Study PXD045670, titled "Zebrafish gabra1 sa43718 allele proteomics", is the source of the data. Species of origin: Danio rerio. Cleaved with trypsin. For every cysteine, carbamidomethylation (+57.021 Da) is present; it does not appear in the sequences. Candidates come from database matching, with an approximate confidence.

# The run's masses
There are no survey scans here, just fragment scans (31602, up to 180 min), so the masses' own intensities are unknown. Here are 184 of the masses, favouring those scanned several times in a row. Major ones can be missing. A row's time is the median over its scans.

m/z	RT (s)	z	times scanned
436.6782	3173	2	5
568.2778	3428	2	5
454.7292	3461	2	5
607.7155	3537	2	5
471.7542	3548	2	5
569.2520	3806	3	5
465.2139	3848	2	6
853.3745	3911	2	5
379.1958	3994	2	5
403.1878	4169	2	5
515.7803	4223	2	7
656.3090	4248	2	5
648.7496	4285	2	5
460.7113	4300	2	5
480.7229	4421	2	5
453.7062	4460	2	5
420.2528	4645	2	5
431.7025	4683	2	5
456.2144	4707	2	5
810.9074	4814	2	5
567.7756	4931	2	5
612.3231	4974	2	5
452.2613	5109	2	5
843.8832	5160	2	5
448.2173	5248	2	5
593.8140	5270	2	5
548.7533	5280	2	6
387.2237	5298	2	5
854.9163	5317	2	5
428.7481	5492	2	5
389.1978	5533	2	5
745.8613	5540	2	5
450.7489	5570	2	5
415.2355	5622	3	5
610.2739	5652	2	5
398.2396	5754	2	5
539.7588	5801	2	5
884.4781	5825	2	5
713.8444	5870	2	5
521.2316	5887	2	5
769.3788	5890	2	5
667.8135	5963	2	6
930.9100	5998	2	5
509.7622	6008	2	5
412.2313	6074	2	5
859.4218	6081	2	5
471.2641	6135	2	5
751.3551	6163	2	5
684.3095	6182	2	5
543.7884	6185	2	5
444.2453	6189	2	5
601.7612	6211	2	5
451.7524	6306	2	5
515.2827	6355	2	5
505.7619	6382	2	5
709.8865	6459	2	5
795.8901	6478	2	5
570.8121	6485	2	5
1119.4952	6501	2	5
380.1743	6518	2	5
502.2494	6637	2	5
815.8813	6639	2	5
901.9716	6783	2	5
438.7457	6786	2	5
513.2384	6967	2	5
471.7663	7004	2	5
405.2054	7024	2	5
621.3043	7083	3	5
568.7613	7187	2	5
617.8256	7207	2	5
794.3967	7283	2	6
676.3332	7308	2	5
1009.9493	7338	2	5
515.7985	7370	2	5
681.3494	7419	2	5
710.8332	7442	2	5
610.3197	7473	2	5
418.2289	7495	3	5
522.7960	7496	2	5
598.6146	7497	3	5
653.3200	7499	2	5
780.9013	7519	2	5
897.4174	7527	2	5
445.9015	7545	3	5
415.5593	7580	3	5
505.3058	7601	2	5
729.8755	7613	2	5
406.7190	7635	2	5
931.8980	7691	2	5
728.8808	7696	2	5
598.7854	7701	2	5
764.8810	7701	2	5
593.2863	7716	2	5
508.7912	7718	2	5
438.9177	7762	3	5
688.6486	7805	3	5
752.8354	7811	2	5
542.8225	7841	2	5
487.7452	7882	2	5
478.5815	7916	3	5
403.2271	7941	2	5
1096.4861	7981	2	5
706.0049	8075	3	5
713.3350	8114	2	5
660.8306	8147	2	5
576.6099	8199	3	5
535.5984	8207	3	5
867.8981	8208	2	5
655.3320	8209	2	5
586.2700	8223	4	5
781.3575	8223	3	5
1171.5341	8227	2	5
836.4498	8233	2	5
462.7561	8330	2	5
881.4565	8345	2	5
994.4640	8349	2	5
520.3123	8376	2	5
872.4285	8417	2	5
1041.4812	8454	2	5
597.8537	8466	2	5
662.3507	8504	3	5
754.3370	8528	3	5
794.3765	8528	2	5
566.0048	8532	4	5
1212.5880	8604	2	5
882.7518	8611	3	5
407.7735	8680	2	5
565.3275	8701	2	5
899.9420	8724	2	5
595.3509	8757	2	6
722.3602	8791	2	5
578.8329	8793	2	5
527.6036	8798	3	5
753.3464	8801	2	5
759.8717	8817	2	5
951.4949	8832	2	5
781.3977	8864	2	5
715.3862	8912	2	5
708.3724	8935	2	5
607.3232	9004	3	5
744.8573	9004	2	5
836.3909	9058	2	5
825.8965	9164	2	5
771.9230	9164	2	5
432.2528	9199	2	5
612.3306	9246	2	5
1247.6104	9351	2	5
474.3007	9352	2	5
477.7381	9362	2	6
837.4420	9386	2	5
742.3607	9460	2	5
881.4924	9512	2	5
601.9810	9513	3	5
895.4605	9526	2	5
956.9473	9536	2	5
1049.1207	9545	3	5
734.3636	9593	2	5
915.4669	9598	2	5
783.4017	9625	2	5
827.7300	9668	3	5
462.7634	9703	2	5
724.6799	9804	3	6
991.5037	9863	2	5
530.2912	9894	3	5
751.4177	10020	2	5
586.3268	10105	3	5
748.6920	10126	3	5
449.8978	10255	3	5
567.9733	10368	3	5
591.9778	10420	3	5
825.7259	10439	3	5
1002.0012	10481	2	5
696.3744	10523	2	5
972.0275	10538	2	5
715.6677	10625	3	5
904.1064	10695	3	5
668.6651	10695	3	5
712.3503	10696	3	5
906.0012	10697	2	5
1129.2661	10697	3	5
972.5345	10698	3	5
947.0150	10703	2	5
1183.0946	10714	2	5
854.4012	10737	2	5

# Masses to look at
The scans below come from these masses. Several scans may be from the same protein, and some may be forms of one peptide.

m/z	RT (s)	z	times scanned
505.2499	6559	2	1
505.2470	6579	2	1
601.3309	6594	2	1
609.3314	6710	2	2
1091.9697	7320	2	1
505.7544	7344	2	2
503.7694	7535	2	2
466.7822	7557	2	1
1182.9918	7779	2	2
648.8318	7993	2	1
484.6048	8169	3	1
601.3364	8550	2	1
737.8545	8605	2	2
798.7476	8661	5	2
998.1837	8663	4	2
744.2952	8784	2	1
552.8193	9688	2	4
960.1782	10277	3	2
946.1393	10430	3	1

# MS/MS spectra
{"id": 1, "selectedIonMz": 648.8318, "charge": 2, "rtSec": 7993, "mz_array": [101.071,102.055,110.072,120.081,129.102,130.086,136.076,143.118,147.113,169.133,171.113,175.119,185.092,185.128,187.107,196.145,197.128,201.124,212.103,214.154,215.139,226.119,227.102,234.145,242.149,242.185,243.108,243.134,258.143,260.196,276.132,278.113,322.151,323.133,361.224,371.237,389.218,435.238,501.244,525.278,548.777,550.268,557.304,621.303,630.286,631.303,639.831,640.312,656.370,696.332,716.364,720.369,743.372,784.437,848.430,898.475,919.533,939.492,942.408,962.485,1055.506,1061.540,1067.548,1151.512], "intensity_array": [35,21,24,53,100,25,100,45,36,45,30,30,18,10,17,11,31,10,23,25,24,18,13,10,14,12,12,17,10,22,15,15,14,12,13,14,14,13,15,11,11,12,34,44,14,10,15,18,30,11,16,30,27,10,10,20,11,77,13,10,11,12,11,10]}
Leading candidate: QTQPVLEYYR
Posterior probability: 0.95
Interpreted peaks:
* 175.119 = y1+
* 501.244 = y3+
* 630.286 = y4+
* 743.372 = y5+
* 939.492 = y7+
* 1067.548 = y8+
* 525.278 = y8-H2O++
* 212.103 = b2-H2O+
* 101.071 = a1+
* 639.831 = prec-H2O++
* 102.055 = immonium E
* 136.076 = immonium Y

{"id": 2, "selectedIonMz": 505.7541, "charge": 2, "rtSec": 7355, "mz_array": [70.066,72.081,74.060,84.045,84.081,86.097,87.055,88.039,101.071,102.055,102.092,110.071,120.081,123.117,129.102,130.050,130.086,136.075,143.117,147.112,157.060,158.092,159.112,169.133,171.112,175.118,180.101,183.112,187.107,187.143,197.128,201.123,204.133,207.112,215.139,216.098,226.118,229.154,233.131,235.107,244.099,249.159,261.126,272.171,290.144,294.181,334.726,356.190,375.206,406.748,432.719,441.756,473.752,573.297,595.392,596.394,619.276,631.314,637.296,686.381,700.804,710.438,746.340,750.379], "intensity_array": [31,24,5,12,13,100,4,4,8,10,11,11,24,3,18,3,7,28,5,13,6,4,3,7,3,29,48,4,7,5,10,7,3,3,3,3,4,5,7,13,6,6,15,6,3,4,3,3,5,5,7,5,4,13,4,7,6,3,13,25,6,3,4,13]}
Leading candidate: LM[Oxidation]ISM[Oxidation]LDR
Posterior probability: 0.99
Interpreted peaks:
* 175.118 = y1+
* 290.144 = y2+
* 637.296 = y5+
* 750.379 = y6+
* 261.126 = b2+
* 158.092 = y1-NH3+
* 573.297 = y5-CH4SO+
* 686.381 = y6-CH4SO+
* 197.128 = b2-CH4SO+
* 233.131 = a2+
* 473.752 = prec-CH4SO++
* 86.097 = immonium L/I
* 88.039 = immonium D

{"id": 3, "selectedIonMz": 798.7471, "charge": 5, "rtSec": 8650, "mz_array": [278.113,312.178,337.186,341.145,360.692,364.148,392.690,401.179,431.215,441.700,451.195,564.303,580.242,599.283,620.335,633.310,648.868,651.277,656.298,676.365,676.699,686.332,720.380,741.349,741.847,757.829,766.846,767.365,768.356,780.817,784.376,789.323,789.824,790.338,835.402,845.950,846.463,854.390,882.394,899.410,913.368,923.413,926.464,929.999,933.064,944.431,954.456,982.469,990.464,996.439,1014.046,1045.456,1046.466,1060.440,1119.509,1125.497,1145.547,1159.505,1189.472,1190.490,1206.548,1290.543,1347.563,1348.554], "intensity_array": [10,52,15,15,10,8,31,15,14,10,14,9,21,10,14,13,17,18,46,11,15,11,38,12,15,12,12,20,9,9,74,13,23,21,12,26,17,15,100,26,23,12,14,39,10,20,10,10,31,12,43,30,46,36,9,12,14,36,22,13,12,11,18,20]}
Leading candidate: DERPTGPEYNPENPYHQNQGSEGTM[Oxidation]VFDPM[Oxidation]LDHR
Posterior probability: 0.90
Interpreted peaks:
* 312.178 = y2+
* 784.376 = y6+
* 392.690 = y6++
* 899.410 = y7+
* 1046.466 = y8+
* 1145.547 = y9+
* 790.338 = y13++
* 401.179 = b3+
* 599.283 = b5+
* 656.298 = b6+
* 882.394 = b8+
* 441.700 = b8++
* 1045.456 = b9+
* 1159.505 = b10+
* 720.380 = y6-CH4SO+
* 767.365 = y6-NH3+
* 360.692 = y6-CH4SO++
* 835.402 = y7-CH4SO+
* 982.469 = y8-CH4SO+
* 1125.497 = b19-NH3++
* 1290.543 = b23-NH3++
* 278.113 = int(YN)
* 341.145 = int(NPE)
Likely interfering peptide: M[Oxidation]TGTEFDFAEM[Oxidation]ER, charge 2, m/z 798.32; its peaks: y3+ 451.195, y4+ 580.242, y5+ 651.277, y7+ 913.368, y8+ 1060.440

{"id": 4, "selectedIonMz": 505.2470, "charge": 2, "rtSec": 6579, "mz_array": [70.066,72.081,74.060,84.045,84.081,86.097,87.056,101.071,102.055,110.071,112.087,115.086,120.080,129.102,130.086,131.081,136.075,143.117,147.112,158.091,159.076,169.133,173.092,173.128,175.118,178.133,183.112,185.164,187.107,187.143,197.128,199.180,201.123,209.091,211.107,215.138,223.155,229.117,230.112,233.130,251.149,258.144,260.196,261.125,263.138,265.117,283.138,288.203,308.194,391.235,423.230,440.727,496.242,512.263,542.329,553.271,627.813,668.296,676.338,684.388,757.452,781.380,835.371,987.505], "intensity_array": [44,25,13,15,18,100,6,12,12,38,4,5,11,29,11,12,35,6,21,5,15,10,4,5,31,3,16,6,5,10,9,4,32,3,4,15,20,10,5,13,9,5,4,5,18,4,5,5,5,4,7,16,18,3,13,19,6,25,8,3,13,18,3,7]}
Leading candidate: EVIDTNYR
Posterior probability: 0.90
Interpreted peaks:
* 175.118 = y1+
* 553.271 = y4+
* 668.296 = y5+
* 781.380 = y6+
* 440.727 = y7++
* 229.117 = b2+
* 835.371 = b7+
* 158.091 = y1-NH3+
* 211.107 = b2-H2O+
* 102.055 = a1+
* 201.123 = a2+
* 496.242 = prec-H2O++
* 72.081 = immonium V
* 74.060 = immonium T
* 84.045 = immonium E-H2O
* 86.097 = immonium L/I
* 87.056 = immonium N
* 112.087 = immonium R-NH3
* 136.075 = immonium Y

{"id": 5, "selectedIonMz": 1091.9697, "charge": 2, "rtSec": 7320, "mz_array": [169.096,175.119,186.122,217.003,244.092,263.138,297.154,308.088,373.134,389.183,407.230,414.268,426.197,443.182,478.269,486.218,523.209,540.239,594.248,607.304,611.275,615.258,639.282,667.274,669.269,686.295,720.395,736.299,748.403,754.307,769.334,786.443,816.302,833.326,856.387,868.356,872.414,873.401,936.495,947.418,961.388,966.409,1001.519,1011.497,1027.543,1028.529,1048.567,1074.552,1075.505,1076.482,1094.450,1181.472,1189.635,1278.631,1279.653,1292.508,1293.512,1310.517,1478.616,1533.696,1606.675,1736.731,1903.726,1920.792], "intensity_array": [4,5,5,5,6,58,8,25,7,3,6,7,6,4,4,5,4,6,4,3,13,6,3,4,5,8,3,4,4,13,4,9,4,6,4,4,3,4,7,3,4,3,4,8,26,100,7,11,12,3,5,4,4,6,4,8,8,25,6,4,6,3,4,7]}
Leading candidate: ANGESAHSPNESEPAQENAPF
Posterior probability: 0.90
Interpreted peaks:
* 263.138 = y2+
* 873.401 = y8+
* 667.274 = b7+
* 754.307 = b8+
* 1094.450 = b11+
* 1181.472 = b12+
* 1310.517 = b13+
* 1478.616 = b15+
* 1606.675 = b16+
* 868.356 = b17++
* 1920.792 = b19+
* 856.387 = y8-NH3+
* 736.299 = b8-H2O+
* 1292.508 = b13-H2O+
* 1293.512 = b13-NH3+
* 1903.726 = b19-NH3+
* 639.282 = a7+
* 297.154 = int(PAQ)
* 426.197 = int(EPAQ)
* 540.239 = int(PAQEN)
* 611.275 = int(PAQENA)

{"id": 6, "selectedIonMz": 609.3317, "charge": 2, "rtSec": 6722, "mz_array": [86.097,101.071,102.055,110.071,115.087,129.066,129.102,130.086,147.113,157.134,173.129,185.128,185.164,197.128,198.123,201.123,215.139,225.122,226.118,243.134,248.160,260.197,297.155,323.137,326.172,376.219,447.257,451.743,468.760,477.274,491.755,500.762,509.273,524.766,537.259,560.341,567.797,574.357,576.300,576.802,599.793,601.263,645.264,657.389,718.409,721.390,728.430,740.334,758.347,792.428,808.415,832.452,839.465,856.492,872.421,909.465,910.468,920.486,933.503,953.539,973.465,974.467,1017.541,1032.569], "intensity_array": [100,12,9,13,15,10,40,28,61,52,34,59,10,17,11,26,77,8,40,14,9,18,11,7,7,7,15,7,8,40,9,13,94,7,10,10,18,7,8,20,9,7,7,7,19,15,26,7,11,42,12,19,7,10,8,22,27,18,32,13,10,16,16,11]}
Leading candidate: LSPQAM[Oxidation]NSIIK
Posterior probability: 0.99
Interpreted peaks:
* 147.113 = y1+
* 260.197 = y2+
* 574.357 = y5+
* 721.390 = y6+
* 792.428 = y7+
* 920.486 = y8+
* 1017.541 = y9+
* 509.273 = y9++
* 201.123 = b2+
* 758.347 = b7+
* 129.102 = y1-H2O+
* 130.086 = y1-NH3+
* 657.389 = y6-CH4SO+
* 728.430 = y7-CH4SO+
* 856.492 = y8-CH4SO+
* 451.743 = y8-H2O++
* 953.539 = y9-CH4SO+
* 477.274 = y9-CH4SO++
* 500.762 = y9-NH3++
* 740.334 = b7-H2O+
* 173.129 = a2+
* 297.155 = int(PQA)
* 645.264 = int(PQAM[Oxidation]NS)
* 86.097 = immonium L/I
* 101.071 = immonium Q
Likely interfering peptide: ALVTNGTLAQTK, charge 2, m/z 608.85; its peaks: b2+ 185.128, y2+ 248.160, y3+ 376.219, y4+ 447.257, y5+ 560.341, y7+ 718.409, y8+ 832.452, y9+ 933.503, y10+ 1032.569

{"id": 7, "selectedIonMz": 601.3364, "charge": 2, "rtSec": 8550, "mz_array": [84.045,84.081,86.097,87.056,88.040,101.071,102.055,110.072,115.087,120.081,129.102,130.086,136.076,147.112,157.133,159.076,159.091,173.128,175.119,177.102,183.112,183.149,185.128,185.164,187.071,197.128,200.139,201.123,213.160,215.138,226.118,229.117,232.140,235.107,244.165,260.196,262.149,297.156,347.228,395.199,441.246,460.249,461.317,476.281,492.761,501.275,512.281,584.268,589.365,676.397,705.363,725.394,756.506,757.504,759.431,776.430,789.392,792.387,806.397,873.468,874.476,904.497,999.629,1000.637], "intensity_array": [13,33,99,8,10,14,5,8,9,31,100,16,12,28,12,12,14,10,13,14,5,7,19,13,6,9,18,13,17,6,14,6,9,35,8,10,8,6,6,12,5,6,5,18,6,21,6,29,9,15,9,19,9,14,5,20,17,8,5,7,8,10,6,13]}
Compared with scan 6, this peptide measures about 15.99 Da lighter. The peaks in common include scan 6's b2+, y1+ and y2+. Shifted by that mass, divided by the ion's charge: scan 6's y7+ to 776.430, y8+ to 904.497, y9++ to 501.275.
Leading candidate: LSPQAMNSIIK
Posterior probability: 0.99
Interpreted peaks:
* 147.112 = y1+
* 260.196 = y2+
* 776.430 = y7+
* 904.497 = y8+
* 501.275 = y9++
* 201.123 = b2+
* 129.102 = y1-H2O+
* 130.086 = y1-NH3+
* 492.761 = y9-NH3++
* 183.112 = b2-H2O+
* 173.128 = a2+
* 297.156 = int(PQA)
* 84.045 = immonium Q-NH3
* 84.081 = immonium K-NH3
* 86.097 = immonium L/I
* 87.056 = immonium N
* 101.071 = immonium Q

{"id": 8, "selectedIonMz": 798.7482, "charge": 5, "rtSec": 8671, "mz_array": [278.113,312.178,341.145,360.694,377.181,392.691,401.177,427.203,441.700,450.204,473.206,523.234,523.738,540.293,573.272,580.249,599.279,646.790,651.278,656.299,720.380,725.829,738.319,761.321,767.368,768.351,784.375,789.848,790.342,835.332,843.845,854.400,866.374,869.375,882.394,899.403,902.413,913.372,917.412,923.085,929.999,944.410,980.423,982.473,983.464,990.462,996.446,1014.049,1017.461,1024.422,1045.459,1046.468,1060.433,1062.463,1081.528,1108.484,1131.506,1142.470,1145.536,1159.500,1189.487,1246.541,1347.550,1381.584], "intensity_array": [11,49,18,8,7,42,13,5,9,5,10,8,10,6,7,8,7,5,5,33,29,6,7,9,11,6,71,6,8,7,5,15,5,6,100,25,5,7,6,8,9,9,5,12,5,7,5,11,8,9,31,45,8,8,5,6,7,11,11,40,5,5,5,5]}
The same precursor as scan 3 and at about the same time. The peaks in common include that scan's b10+, y2+, y6+, y6++, y7+, y8+, y9+ and y13++.
Leading candidate: DERPTGPEYNPENPYHQNQGSEGTM[Oxidation]VFDPM[Oxidation]LDHR
Posterior probability: 0.99
Interpreted peaks:
* 312.178 = y2+
* 427.203 = y3+
* 540.293 = y4+
* 784.375 = y6+
* 392.691 = y6++
* 899.403 = y7+
* 450.204 = y7++
* 1046.468 = y8+
* 523.738 = y8++
* 1145.536 = y9+
* 573.272 = y9++
* 646.790 = y10++
* 725.829 = y12++
* 790.342 = y13++
* 944.410 = y24+++
* 401.177 = b3+
* 599.279 = b5+
* 656.299 = b6+
* 377.181 = b7++
* 882.394 = b8+
* 441.700 = b8++
* 1045.459 = b9+
* 523.234 = b9++
* 1159.500 = b10+
* 580.249 = b10++
* 866.374 = b23+++
* 720.380 = y6-CH4SO+
* 360.694 = y6-CH4SO++
* 982.473 = y8-CH4SO+
* 1142.470 = b10-NH3+
* 789.848 = b14-H2O++
* 854.400 = a8+
* 1017.461 = a9+
* 1131.506 = a10+
* 278.113 = int(YN)
* 341.145 = int(NPE)
* 473.206 = int(DPM[Oxidation]L)
* 738.319 = int(PENPYH)
Likely interfering peptide: M[Oxidation]TGTEFDFAEM[Oxidation]ER, charge 2, m/z 798.32; its peaks: y5+ 651.278, y7+ 913.372, y8+ 1060.433, y9+ 1189.487, y11+ 1347.550

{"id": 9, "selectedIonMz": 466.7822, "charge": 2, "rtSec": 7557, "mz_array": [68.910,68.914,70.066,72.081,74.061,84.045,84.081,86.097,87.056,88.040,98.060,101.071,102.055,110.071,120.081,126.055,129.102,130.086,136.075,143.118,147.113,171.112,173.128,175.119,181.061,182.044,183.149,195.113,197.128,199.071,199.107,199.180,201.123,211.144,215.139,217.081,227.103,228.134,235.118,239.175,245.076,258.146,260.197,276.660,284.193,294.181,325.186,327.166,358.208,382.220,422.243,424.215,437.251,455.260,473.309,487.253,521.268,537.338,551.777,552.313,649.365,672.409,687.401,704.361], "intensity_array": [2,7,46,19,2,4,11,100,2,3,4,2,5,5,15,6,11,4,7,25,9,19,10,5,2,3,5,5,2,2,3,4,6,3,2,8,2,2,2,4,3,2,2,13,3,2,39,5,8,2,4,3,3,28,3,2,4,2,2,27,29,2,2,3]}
Leading candidate: GLLPPPPGGK
Posterior probability: 0.99
Interpreted peaks:
* 147.113 = y1+
* 358.208 = y4+
* 455.260 = y5+
* 228.134 = y5++
* 552.313 = y6+
* 276.660 = y6++
* 649.365 = y7+
* 325.186 = y7++
* 171.112 = b2+
* 284.193 = b3+
* 672.409 = b7+
* 129.102 = y1-H2O+
* 130.086 = y1-NH3+
* 143.118 = a2+
* 183.149 = int(LP-CO)
* 195.113 = int(PP)
* 211.144 = int(LP)
* 70.066 = immonium P
* 84.081 = immonium K-NH3
* 86.097 = immonium L/I

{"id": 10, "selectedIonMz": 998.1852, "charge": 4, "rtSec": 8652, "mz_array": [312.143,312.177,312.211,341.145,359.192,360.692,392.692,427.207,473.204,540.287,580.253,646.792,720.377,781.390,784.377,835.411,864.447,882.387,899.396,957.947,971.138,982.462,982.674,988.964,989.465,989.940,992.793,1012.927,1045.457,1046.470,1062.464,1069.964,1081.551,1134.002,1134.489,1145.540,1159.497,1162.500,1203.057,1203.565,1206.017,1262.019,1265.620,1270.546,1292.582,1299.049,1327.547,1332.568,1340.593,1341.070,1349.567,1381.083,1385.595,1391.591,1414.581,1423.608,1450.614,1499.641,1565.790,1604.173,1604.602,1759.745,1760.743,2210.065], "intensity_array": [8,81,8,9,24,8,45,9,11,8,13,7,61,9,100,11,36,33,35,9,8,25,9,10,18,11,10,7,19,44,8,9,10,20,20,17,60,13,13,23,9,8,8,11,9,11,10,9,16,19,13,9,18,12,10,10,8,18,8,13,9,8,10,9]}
The same neutral mass as scan 8, in a different charge state and at about the same time. The peaks in common include that scan's y3+, y4+, y6+, y6++, y7+, y8+, y9+ and y10++.
Leading candidate: DERPTGPEYNPENPYHQNQGSEGTM[Oxidation]VFDPM[Oxidation]LDHR
Posterior probability: 0.99
Interpreted peaks:
* 312.177 = y2+
* 427.207 = y3+
* 540.287 = y4+
* 784.377 = y6+
* 392.692 = y6++
* 899.396 = y7+
* 1046.470 = y8+
* 1145.540 = y9+
* 1292.582 = y10+
* 646.792 = y10++
* 882.387 = b8+
* 1045.457 = b9+
* 1159.497 = b10+
* 580.253 = b10++
* 1385.595 = b12+
* 1499.641 = b13+
* 1759.745 = b15+
* 1069.964 = b18++
* 1134.002 = b19++
* 1162.500 = b20++
* 1206.017 = b21++
* 1270.546 = b22++
* 1299.049 = b23++
* 1349.567 = b24++
* 720.377 = y6-CH4SO+
* 360.692 = y6-CH4SO++
* 835.411 = y7-CH4SO+
* 1262.019 = b22-NH3++
* 1341.070 = b24-NH3++
* 1414.581 = b25-NH3++
* 341.145 = int(NPE)
* 473.204 = int(DPM[Oxidation]L)
* 1760.743 = b15+ isotope

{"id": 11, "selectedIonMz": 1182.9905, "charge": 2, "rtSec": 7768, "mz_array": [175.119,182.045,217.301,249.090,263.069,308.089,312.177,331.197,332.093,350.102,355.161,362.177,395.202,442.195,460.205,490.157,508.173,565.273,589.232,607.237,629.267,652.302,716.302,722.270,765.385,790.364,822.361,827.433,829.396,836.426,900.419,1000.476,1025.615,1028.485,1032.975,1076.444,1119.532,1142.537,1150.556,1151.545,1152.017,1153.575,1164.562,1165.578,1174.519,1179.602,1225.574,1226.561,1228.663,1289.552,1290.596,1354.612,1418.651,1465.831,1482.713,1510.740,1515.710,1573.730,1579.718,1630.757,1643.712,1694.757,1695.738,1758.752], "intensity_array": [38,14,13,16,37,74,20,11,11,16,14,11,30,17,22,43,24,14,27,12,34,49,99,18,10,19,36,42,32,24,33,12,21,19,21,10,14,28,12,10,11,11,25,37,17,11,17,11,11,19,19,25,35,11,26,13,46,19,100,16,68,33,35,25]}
Leading candidate: DM[Oxidation]SGTVDPQEM[Dioxidation]NQAISSMGYR
Posterior probability: 0.25
Alternative assignments: DM[Oxidation]SGTVDPQEMNQAISSM[Dioxidation]GYR - 0.10
The peaks do not settle the modification site.
Interpreted peaks, assuming the first:
* 175.119 = y1+
* 395.202 = y3+
* 1289.552 = y11+
* 1643.712 = y14+
* 822.361 = y14++
* 1758.752 = y15+
* 263.069 = b2+
* 350.102 = b3+
* 508.173 = b5+
* 607.237 = b6+
* 722.270 = b7+
* 332.093 = b3-H2O+
* 490.157 = b5-H2O+
* 589.232 = b6-H2O+
* 355.161 = int(PQE)

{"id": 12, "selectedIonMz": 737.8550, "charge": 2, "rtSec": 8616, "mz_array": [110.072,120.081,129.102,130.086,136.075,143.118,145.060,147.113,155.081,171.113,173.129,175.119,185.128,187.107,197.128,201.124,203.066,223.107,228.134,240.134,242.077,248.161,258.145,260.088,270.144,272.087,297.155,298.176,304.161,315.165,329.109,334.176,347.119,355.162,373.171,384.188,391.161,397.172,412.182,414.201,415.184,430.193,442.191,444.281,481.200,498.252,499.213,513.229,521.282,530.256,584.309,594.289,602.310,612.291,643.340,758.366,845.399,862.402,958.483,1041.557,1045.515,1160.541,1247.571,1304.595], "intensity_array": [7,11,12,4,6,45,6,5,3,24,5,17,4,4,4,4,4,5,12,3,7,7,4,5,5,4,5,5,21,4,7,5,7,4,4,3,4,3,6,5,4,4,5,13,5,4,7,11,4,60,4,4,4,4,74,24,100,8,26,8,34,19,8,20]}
Leading candidate: GLGSDSISDLPEER
Posterior probability: 0.99
Interpreted peaks:
* 175.119 = y1+
* 304.161 = y2+
* 530.256 = y4+
* 643.340 = y5+
* 758.366 = y6+
* 845.399 = y7+
* 958.483 = y8+
* 1045.515 = y9+
* 1160.541 = y10+
* 1247.571 = y11+
* 1304.595 = y12+
* 171.113 = b2+
* 228.134 = b3+
* 315.165 = b4+
* 430.193 = b5+
* 513.229 = y4-NH3+
* 414.201 = y7-H2O++
* 297.155 = b4-H2O+
* 412.182 = b5-H2O+
* 499.213 = b6-H2O+
* 143.118 = a2+
* 145.060 = int(GS)
* 173.129 = int(SI-CO)
* 201.124 = int(SI)
* 203.066 = int(SD)
* 240.134 = int(LGS-H2O)
* 242.077 = int(GSD-H2O)
* 258.145 = int(LGS)
* 260.088 = int(GSD)
* 347.119 = int(GSDS)
* 373.171 = int(LGSD)

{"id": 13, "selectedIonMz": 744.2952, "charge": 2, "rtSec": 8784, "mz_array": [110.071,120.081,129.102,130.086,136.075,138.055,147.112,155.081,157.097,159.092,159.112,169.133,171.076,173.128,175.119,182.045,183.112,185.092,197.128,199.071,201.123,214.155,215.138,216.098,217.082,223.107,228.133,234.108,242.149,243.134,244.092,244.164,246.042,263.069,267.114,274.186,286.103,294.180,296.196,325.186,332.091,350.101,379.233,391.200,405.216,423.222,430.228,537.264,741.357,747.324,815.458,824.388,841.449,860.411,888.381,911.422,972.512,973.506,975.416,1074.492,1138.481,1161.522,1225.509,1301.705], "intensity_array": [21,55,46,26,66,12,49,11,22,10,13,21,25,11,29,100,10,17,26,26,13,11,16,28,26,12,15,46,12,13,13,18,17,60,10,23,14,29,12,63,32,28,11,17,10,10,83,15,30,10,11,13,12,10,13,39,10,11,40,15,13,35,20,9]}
Leading candidate: DM[Oxidation]SYSM[Oxidation]GFNEFK
Posterior probability: 0.99
Interpreted peaks:
* 147.112 = y1+
* 294.180 = y2+
* 423.222 = y3+
* 537.264 = y4+
* 741.357 = y6+
* 888.381 = y7+
* 975.416 = y8+
* 1138.481 = y9+
* 1225.509 = y10+
* 263.069 = b2+
* 350.101 = b3+
* 129.102 = y1-H2O+
* 130.086 = y1-NH3+
* 405.216 = y3-H2O+
* 824.388 = y7-CH4SO+
* 911.422 = y8-CH4SO+
* 1074.492 = y9-CH4SO+
* 1161.522 = y10-CH4SO+
* 199.071 = b2-CH4SO+
* 286.103 = b3-CH4SO+
* 332.091 = b3-H2O+
* 120.081 = immonium F
* 136.075 = immonium Y

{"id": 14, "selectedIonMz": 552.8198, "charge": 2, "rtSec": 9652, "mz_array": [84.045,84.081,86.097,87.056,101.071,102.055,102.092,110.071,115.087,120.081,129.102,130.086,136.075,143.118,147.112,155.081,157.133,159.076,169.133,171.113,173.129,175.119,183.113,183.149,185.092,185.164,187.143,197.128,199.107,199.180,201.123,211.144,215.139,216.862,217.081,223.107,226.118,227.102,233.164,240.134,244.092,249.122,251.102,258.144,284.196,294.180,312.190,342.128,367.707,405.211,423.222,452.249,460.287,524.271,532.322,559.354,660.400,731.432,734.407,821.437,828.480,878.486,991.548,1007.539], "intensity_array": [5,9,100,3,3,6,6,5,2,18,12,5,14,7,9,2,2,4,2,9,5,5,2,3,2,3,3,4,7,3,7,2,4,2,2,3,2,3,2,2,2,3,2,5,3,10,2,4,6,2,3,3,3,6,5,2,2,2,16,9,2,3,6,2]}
Leading candidate: LGLSPLTEFK
Posterior probability: 0.99
Interpreted peaks:
* 147.112 = y1+
* 294.180 = y2+
* 423.222 = y3+
* 524.271 = y4+
* 734.407 = y6+
* 367.707 = y6++
* 821.437 = y7+
* 991.548 = y9+
* 171.113 = b2+
* 284.196 = b3+
* 129.102 = y1-H2O+
* 130.086 = y1-NH3+
* 405.211 = y3-H2O+
* 143.118 = a2+
* 173.129 = int(LS-CO)
* 183.113 = int(LS-H2O)
* 183.149 = int(PL-CO)
* 185.092 = int(SP)
* 187.143 = int(LT-CO)
* 197.128 = int(LT-H2O)
* 201.123 = int(LS)
* 211.144 = int(PL)
* 215.139 = int(LT)
* 240.134 = int(GLS-H2O)
* 258.144 = int(GLS)
* 312.190 = int(PLT)
* 84.045 = immonium E-H2O
* 84.081 = immonium K-NH3
* 86.097 = immonium L/I
* 102.055 = immonium E
* 120.081 = immonium F

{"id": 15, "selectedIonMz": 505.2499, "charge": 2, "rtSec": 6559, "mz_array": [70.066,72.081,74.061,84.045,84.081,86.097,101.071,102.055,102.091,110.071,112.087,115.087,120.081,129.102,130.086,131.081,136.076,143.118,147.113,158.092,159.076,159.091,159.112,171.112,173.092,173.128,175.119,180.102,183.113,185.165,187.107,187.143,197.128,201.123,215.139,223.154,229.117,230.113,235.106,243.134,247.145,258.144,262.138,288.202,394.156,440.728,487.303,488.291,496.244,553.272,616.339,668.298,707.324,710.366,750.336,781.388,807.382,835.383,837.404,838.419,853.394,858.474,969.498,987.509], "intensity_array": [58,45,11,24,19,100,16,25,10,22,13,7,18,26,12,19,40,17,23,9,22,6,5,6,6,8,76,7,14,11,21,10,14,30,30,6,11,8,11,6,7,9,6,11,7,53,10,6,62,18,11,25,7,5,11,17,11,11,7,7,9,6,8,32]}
Same precursor as scan 4 and at about the same time. Recurring here: scan 4's b2+, b7+, y1+, y4+, y5+, y6+ and y7++.
Leading candidate: EVIDTNYR
Posterior probability: 0.98
Interpreted peaks:
* 175.119 = y1+
* 553.272 = y4+
* 668.298 = y5+
* 781.388 = y6+
* 440.728 = y7++
* 229.117 = b2+
* 835.383 = b7+
* 158.092 = y1-NH3+
* 102.055 = a1+
* 201.123 = a2+
* 807.382 = a7+
* 496.244 = prec-H2O++
* 72.081 = immonium V
* 74.061 = immonium T
* 84.045 = immonium E-H2O
* 86.097 = immonium L/I
* 112.087 = immonium R-NH3
* 136.076 = immonium Y

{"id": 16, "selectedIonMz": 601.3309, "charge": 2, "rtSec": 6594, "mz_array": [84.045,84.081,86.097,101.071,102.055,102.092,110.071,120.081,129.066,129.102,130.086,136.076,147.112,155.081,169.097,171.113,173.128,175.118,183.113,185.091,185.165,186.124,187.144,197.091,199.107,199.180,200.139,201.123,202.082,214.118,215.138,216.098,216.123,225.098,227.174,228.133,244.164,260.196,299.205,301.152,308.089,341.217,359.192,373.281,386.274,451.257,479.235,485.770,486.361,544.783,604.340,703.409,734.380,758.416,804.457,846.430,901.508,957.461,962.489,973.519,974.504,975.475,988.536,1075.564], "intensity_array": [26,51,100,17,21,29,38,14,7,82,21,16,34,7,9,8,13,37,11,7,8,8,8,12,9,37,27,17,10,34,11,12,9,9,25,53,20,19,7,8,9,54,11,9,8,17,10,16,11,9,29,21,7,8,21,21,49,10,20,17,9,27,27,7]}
Leading candidate: VNSPTVNTTLR
Posterior probability: 0.99
Interpreted peaks:
* 175.118 = y1+
* 604.340 = y5+
* 703.409 = y6+
* 804.457 = y7+
* 901.508 = y8+
* 451.257 = y8++
* 988.536 = y9+
* 214.118 = b2+
* 301.152 = b3+
* 485.770 = y9-H2O++
* 197.091 = b2-NH3+
* 186.124 = a2+
* 86.097 = immonium L/I

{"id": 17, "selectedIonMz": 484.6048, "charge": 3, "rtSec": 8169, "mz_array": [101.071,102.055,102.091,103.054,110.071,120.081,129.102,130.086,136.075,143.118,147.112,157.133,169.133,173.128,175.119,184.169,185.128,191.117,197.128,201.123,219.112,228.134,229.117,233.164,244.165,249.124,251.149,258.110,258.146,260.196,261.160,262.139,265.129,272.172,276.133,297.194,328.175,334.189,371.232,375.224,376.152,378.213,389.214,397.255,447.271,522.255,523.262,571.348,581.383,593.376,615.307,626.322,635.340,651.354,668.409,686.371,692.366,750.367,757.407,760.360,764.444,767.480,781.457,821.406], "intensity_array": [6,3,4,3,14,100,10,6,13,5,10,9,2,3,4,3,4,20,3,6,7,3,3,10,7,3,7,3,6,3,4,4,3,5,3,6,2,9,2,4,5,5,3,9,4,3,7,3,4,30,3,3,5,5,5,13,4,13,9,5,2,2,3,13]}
Leading candidate: LFQEANGVPVHLK
Posterior probability: 0.99
Interpreted peaks:
* 147.112 = y1+
* 260.196 = y2+
* 397.255 = y3+
* 593.376 = y5+
* 297.194 = y5++
* 261.160 = b2+
* 389.214 = b3+
* 760.360 = b7+
* 129.102 = y1-H2O+
* 130.086 = y1-NH3+
* 233.164 = a2+
* 169.133 = int(VP-CO)
* 197.128 = int(VP)
* 251.149 = int(HL)
* 258.110 = int(QE)
* 276.133 = int(FQ)
* 334.189 = int(PVH)
* 447.271 = int(PVHL)
* 101.071 = immonium Q
* 102.055 = immonium E
* 110.071 = immonium H
* 120.081 = immonium F

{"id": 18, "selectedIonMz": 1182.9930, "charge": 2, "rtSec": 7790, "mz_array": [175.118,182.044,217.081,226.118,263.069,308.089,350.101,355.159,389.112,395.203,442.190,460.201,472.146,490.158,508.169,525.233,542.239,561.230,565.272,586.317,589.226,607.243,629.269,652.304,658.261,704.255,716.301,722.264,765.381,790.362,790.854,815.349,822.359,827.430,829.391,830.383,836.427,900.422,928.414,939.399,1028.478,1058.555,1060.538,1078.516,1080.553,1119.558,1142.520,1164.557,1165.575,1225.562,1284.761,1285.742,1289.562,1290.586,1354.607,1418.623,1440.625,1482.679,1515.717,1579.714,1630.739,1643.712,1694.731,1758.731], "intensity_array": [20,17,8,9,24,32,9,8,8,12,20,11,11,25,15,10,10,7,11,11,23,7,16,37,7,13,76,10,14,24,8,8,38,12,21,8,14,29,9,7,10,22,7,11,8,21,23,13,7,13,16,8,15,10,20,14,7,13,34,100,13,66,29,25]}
Leading candidate: DM[Oxidation]SGTVDPQEMNQAISSM[Dioxidation]GYR
Posterior probability: 0.20
Alternative assignments: DM[Oxidation]SGTVDPQEM[Dioxidation]NQAISSMGYR - 0.15
The peaks do not settle the modification site.
Interpreted peaks, assuming the first:
* 175.118 = y1+
* 395.203 = y3+
* 1289.562 = y11+
* 1643.712 = y14+
* 822.359 = y14++
* 1758.731 = y15+
* 263.069 = b2+
* 350.101 = b3+
* 508.169 = b5+
* 607.243 = b6+
* 722.264 = b7+
* 389.112 = b4-H2O+
* 490.158 = b5-H2O+
* 589.226 = b6-H2O+
* 704.255 = b7-H2O+
* 308.089 = int(SM[Dioxidation]G)
* 355.159 = int(PQE)

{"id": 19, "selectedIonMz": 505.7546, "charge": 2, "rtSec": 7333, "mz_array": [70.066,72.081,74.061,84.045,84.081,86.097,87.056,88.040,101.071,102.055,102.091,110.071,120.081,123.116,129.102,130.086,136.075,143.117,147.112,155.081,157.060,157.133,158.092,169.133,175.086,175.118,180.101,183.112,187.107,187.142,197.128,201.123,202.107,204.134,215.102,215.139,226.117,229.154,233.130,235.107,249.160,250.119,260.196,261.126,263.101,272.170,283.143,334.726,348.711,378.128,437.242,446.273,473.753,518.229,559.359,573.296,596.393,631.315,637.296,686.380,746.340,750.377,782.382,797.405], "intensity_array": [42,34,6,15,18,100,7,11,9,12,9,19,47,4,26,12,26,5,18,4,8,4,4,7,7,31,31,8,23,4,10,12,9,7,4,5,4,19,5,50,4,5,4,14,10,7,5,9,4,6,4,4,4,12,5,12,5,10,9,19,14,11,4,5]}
The same precursor as scan 2 and at about the same time. Recurring here: that scan's b2+, y1+, y5+ and y6+.
Leading candidate: LM[Oxidation]ISM[Oxidation]LDR
Posterior probability: 0.90
Interpreted peaks:
* 175.118 = y1+
* 637.296 = y5+
* 750.377 = y6+
* 261.126 = b2+
* 158.092 = y1-NH3+
* 573.296 = y5-CH4SO+
* 686.380 = y6-CH4SO+
* 197.128 = b2-CH4SO+
* 233.130 = a2+
* 473.753 = prec-CH4SO++
* 86.097 = immonium L/I
* 88.040 = immonium D
Likely interfering peptide: DFDLNNDR, charge 2, m/z 504.72; its peaks: b2+ 263.101, b3+ 378.128, y4+ 518.229, y5+ 631.315, y6+ 746.340

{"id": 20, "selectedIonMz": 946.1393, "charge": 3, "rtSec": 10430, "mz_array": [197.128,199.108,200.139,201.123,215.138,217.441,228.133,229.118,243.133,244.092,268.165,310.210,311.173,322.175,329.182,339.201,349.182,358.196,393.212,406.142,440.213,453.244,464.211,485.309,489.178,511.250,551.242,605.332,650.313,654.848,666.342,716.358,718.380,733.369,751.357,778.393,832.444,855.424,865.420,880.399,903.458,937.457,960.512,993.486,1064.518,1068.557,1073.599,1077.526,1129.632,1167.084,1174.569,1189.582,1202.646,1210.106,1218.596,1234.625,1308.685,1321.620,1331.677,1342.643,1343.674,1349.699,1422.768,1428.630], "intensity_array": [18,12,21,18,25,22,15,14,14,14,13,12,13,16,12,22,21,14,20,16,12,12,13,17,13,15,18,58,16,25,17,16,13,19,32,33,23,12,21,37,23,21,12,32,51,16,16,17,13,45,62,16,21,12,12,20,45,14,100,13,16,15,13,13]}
Leading candidate: VSGELFAQAPVNEYPGIALETVSDSSR
Posterior probability: 0.90
Interpreted peaks:
* 349.182 = y3+
* 464.211 = y4+
* 551.242 = y5+
* 650.313 = y6+
* 751.357 = y7+
* 880.399 = y8+
* 993.486 = y9+
* 1064.518 = y10+
* 1234.625 = y12+
* 1331.677 = y13+
* 666.342 = y13++
* 903.458 = b9+
* 1167.084 = y22-H2O++
* 268.165 = int(APV)
* 311.173 = int(PVN)
* 339.201 = int(PGIA)
* 440.213 = int(PVNE)

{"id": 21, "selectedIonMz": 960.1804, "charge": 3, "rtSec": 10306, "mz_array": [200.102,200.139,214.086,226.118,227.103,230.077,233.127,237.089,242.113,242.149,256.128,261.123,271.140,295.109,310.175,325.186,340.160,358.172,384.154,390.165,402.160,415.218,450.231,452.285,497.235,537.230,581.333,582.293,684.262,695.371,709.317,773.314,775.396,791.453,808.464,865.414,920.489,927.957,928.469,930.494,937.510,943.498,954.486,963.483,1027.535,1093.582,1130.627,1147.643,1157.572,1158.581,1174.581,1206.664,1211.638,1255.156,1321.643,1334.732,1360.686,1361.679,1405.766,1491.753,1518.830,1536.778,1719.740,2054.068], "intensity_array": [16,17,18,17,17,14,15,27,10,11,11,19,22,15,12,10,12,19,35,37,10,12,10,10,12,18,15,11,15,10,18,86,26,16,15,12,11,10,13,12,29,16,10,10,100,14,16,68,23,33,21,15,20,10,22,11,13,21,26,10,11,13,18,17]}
Leading candidate: GAAAVSPGTLPPGLTEEEAEELRLELTK
Posterior probability: 0.90
Interpreted peaks:
* 930.494 = y16++
* 2054.068 = y18+
* 1027.535 = y18++
* 1211.638 = y22++
* 1255.156 = y23++
* 200.102 = b3+
* 271.140 = b4+
* 954.486 = prec-NH3+++
Likely interfering peptide: NNKPQLLEPIPYEFM[Oxidation]A, charge 2, m/z 960.48; its peaks: y2+ 237.089, y6+ 773.314, b7+ 808.464, b8+ 937.510, b10+ 1147.643

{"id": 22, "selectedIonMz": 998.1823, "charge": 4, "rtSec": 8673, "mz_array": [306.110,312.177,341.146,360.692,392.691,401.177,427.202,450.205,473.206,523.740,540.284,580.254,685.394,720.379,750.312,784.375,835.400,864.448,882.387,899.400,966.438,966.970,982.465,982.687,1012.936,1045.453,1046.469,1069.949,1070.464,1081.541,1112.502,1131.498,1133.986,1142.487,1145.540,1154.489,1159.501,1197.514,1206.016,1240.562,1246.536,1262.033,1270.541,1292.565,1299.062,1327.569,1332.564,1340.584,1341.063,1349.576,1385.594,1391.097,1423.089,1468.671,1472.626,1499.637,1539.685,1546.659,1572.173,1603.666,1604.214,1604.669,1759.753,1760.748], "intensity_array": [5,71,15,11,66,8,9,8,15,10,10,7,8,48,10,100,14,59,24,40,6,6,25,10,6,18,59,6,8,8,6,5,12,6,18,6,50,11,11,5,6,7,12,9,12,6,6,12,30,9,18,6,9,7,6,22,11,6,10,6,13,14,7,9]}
Same neutral mass as scan 3, in a different charge state and at about the same time. The peaks in common include that scan's b9+, b10+, y2+, y6+, y6++, y7+, y8+ and y9+.
Leading candidate: DERPTGPEYNPENPYHQNQGSEGTM[Oxidation]VFDPM[Oxidation]LDHR
Posterior probability: 0.99
Interpreted peaks:
* 312.177 = y2+
* 427.202 = y3+
* 540.284 = y4+
* 784.375 = y6+
* 392.691 = y6++
* 899.400 = y7+
* 450.205 = y7++
* 1046.469 = y8+
* 523.740 = y8++
* 1145.540 = y9+
* 1292.565 = y10+
* 1197.514 = y20++
* 401.177 = b3+
* 882.387 = b8+
* 1045.453 = b9+
* 1159.501 = b10+
* 580.254 = b10++
* 1385.594 = b12+
* 1499.637 = b13+
* 750.312 = b13++
* 1759.753 = b15+
* 1012.936 = b17++
* 1069.949 = b18++
* 1133.986 = b19++
* 1206.016 = b21++
* 1270.541 = b22++
* 1299.062 = b23++
* 1349.576 = b24++
* 1423.089 = b25++
* 1472.626 = b26++
* 1603.666 = b28++
* 720.379 = y6-CH4SO+
* 360.692 = y6-CH4SO++
* 835.400 = y7-CH4SO+
* 982.465 = y8-CH4SO+
* 1081.541 = y9-CH4SO+
* 1262.033 = b22-NH3++
* 1341.063 = b24-NH3++
* 1131.498 = a10+
* 306.110 = int(GTM[Oxidation])
* 341.146 = int(NPE)
* 473.206 = int(DPM[Oxidation]L)
* 1760.748 = b15+ isotope

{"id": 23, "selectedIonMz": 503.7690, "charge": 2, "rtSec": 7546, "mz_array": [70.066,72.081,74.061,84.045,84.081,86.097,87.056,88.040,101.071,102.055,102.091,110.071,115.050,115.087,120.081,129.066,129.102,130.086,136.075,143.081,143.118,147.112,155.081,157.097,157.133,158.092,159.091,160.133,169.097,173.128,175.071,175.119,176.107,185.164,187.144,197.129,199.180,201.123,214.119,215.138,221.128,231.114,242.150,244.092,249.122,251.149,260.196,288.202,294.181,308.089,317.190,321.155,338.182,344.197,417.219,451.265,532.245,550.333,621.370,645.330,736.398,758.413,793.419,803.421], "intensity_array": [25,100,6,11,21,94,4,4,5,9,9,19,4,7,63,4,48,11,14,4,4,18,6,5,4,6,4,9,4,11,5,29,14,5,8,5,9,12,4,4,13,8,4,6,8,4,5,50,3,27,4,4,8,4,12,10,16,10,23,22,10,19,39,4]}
Leading candidate: GGVGDAVLYR
Posterior probability: 0.99
Interpreted peaks:
* 175.119 = y1+
* 338.182 = y2+
* 451.265 = y3+
* 550.333 = y4+
* 621.370 = y5+
* 736.398 = y6+
* 793.419 = y7+
* 115.050 = b2+
* 214.119 = b3+
* 158.092 = y1-NH3+
* 321.155 = y2-NH3+
* 87.056 = a2+
* 244.092 = int(GDA)
* 72.081 = immonium V
* 86.097 = immonium L/I
* 88.040 = immonium D
* 136.075 = immonium Y

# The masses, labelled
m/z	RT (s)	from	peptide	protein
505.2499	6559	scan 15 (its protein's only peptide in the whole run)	EVIDTNYR	cnpy3 (rests on one peptide)
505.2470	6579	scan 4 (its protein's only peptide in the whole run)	EVIDTNYR	cnpy3 (rests on one peptide)
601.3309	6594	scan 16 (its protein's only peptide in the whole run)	VNSPTVNTTLR	klc1b (rests on one peptide)
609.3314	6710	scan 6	LSPQAM[Oxidation]NSIIK	sri
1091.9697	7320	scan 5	ANGESAHSPNESEPAQENAPF	tpd52l2b
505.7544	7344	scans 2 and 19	LM[Oxidation]ISM[Oxidation]LDR	sri
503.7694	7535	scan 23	GGVGDAVLYR	cox7a2b
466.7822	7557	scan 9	GLLPPPPGGK	necap1
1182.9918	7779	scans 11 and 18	DM[Oxidation]SGTVDPQEM[Dioxidation]NQAISSMGYR (only a guess)	sri, if the peptide is right
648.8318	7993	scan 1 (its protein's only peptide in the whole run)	QTQPVLEYYR	ak3 (rests on one peptide)
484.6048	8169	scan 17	LFQEANGVPVHLK	cox7a2b
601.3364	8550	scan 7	LSPQAMNSIIK	sri
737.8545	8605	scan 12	GLGSDSISDLPEER	tpd52l2b
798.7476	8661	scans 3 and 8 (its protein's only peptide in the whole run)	DERPTGPEYNPENPYHQNQGSEGTM[Oxidation]VFDPM[Oxidation]LDHR	cnmd (rests on one peptide)
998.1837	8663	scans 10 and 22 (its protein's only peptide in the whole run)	DERPTGPEYNPENPYHQNQGSEGTM[Oxidation]VFDPM[Oxidation]LDHR	cnmd (rests on one peptide)
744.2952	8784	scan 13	DM[Oxidation]SYSM[Oxidation]GFNEFK	sri
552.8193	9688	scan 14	LGLSPLTEFK	tpd52l2b
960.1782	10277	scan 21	GAAAVSPGTLPPGLTEEEAEELRLELTK	tpd52l2b
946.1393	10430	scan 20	VSGELFAQAPVNEYPGIALETVSDSSR	necap1

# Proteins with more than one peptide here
- Scans 2, 6, 7, 13 and 19: 3 peptides of Sorcin (sri, F1R4I7). These scans cover residues 69-88 and 128-138 of its 190 residues. Scans 11 and 18 may belong here too.
- Scans 5, 12, 14 and 21: 4 peptides of Tpd52 like 2b isoform X1 (tpd52l2b, A0A8M9PWB5). These scans cover residues 16-57, 83-92 and 225-245 of its 245 residues.
- Scans 9 and 20: 2 peptides of Adaptin ear-binding coat-associated protein 1 (necap1, Q6PC36). These scans cover residues 64-90 and 181-190 of its 261 residues.
- Scans 17 and 23: 2 peptides of Cytochrome c oxidase subunit 7A2, mitochondrial (cox7a2b, A0A2R8Q5H6). These scans cover residues 34-56 of its 83 residues.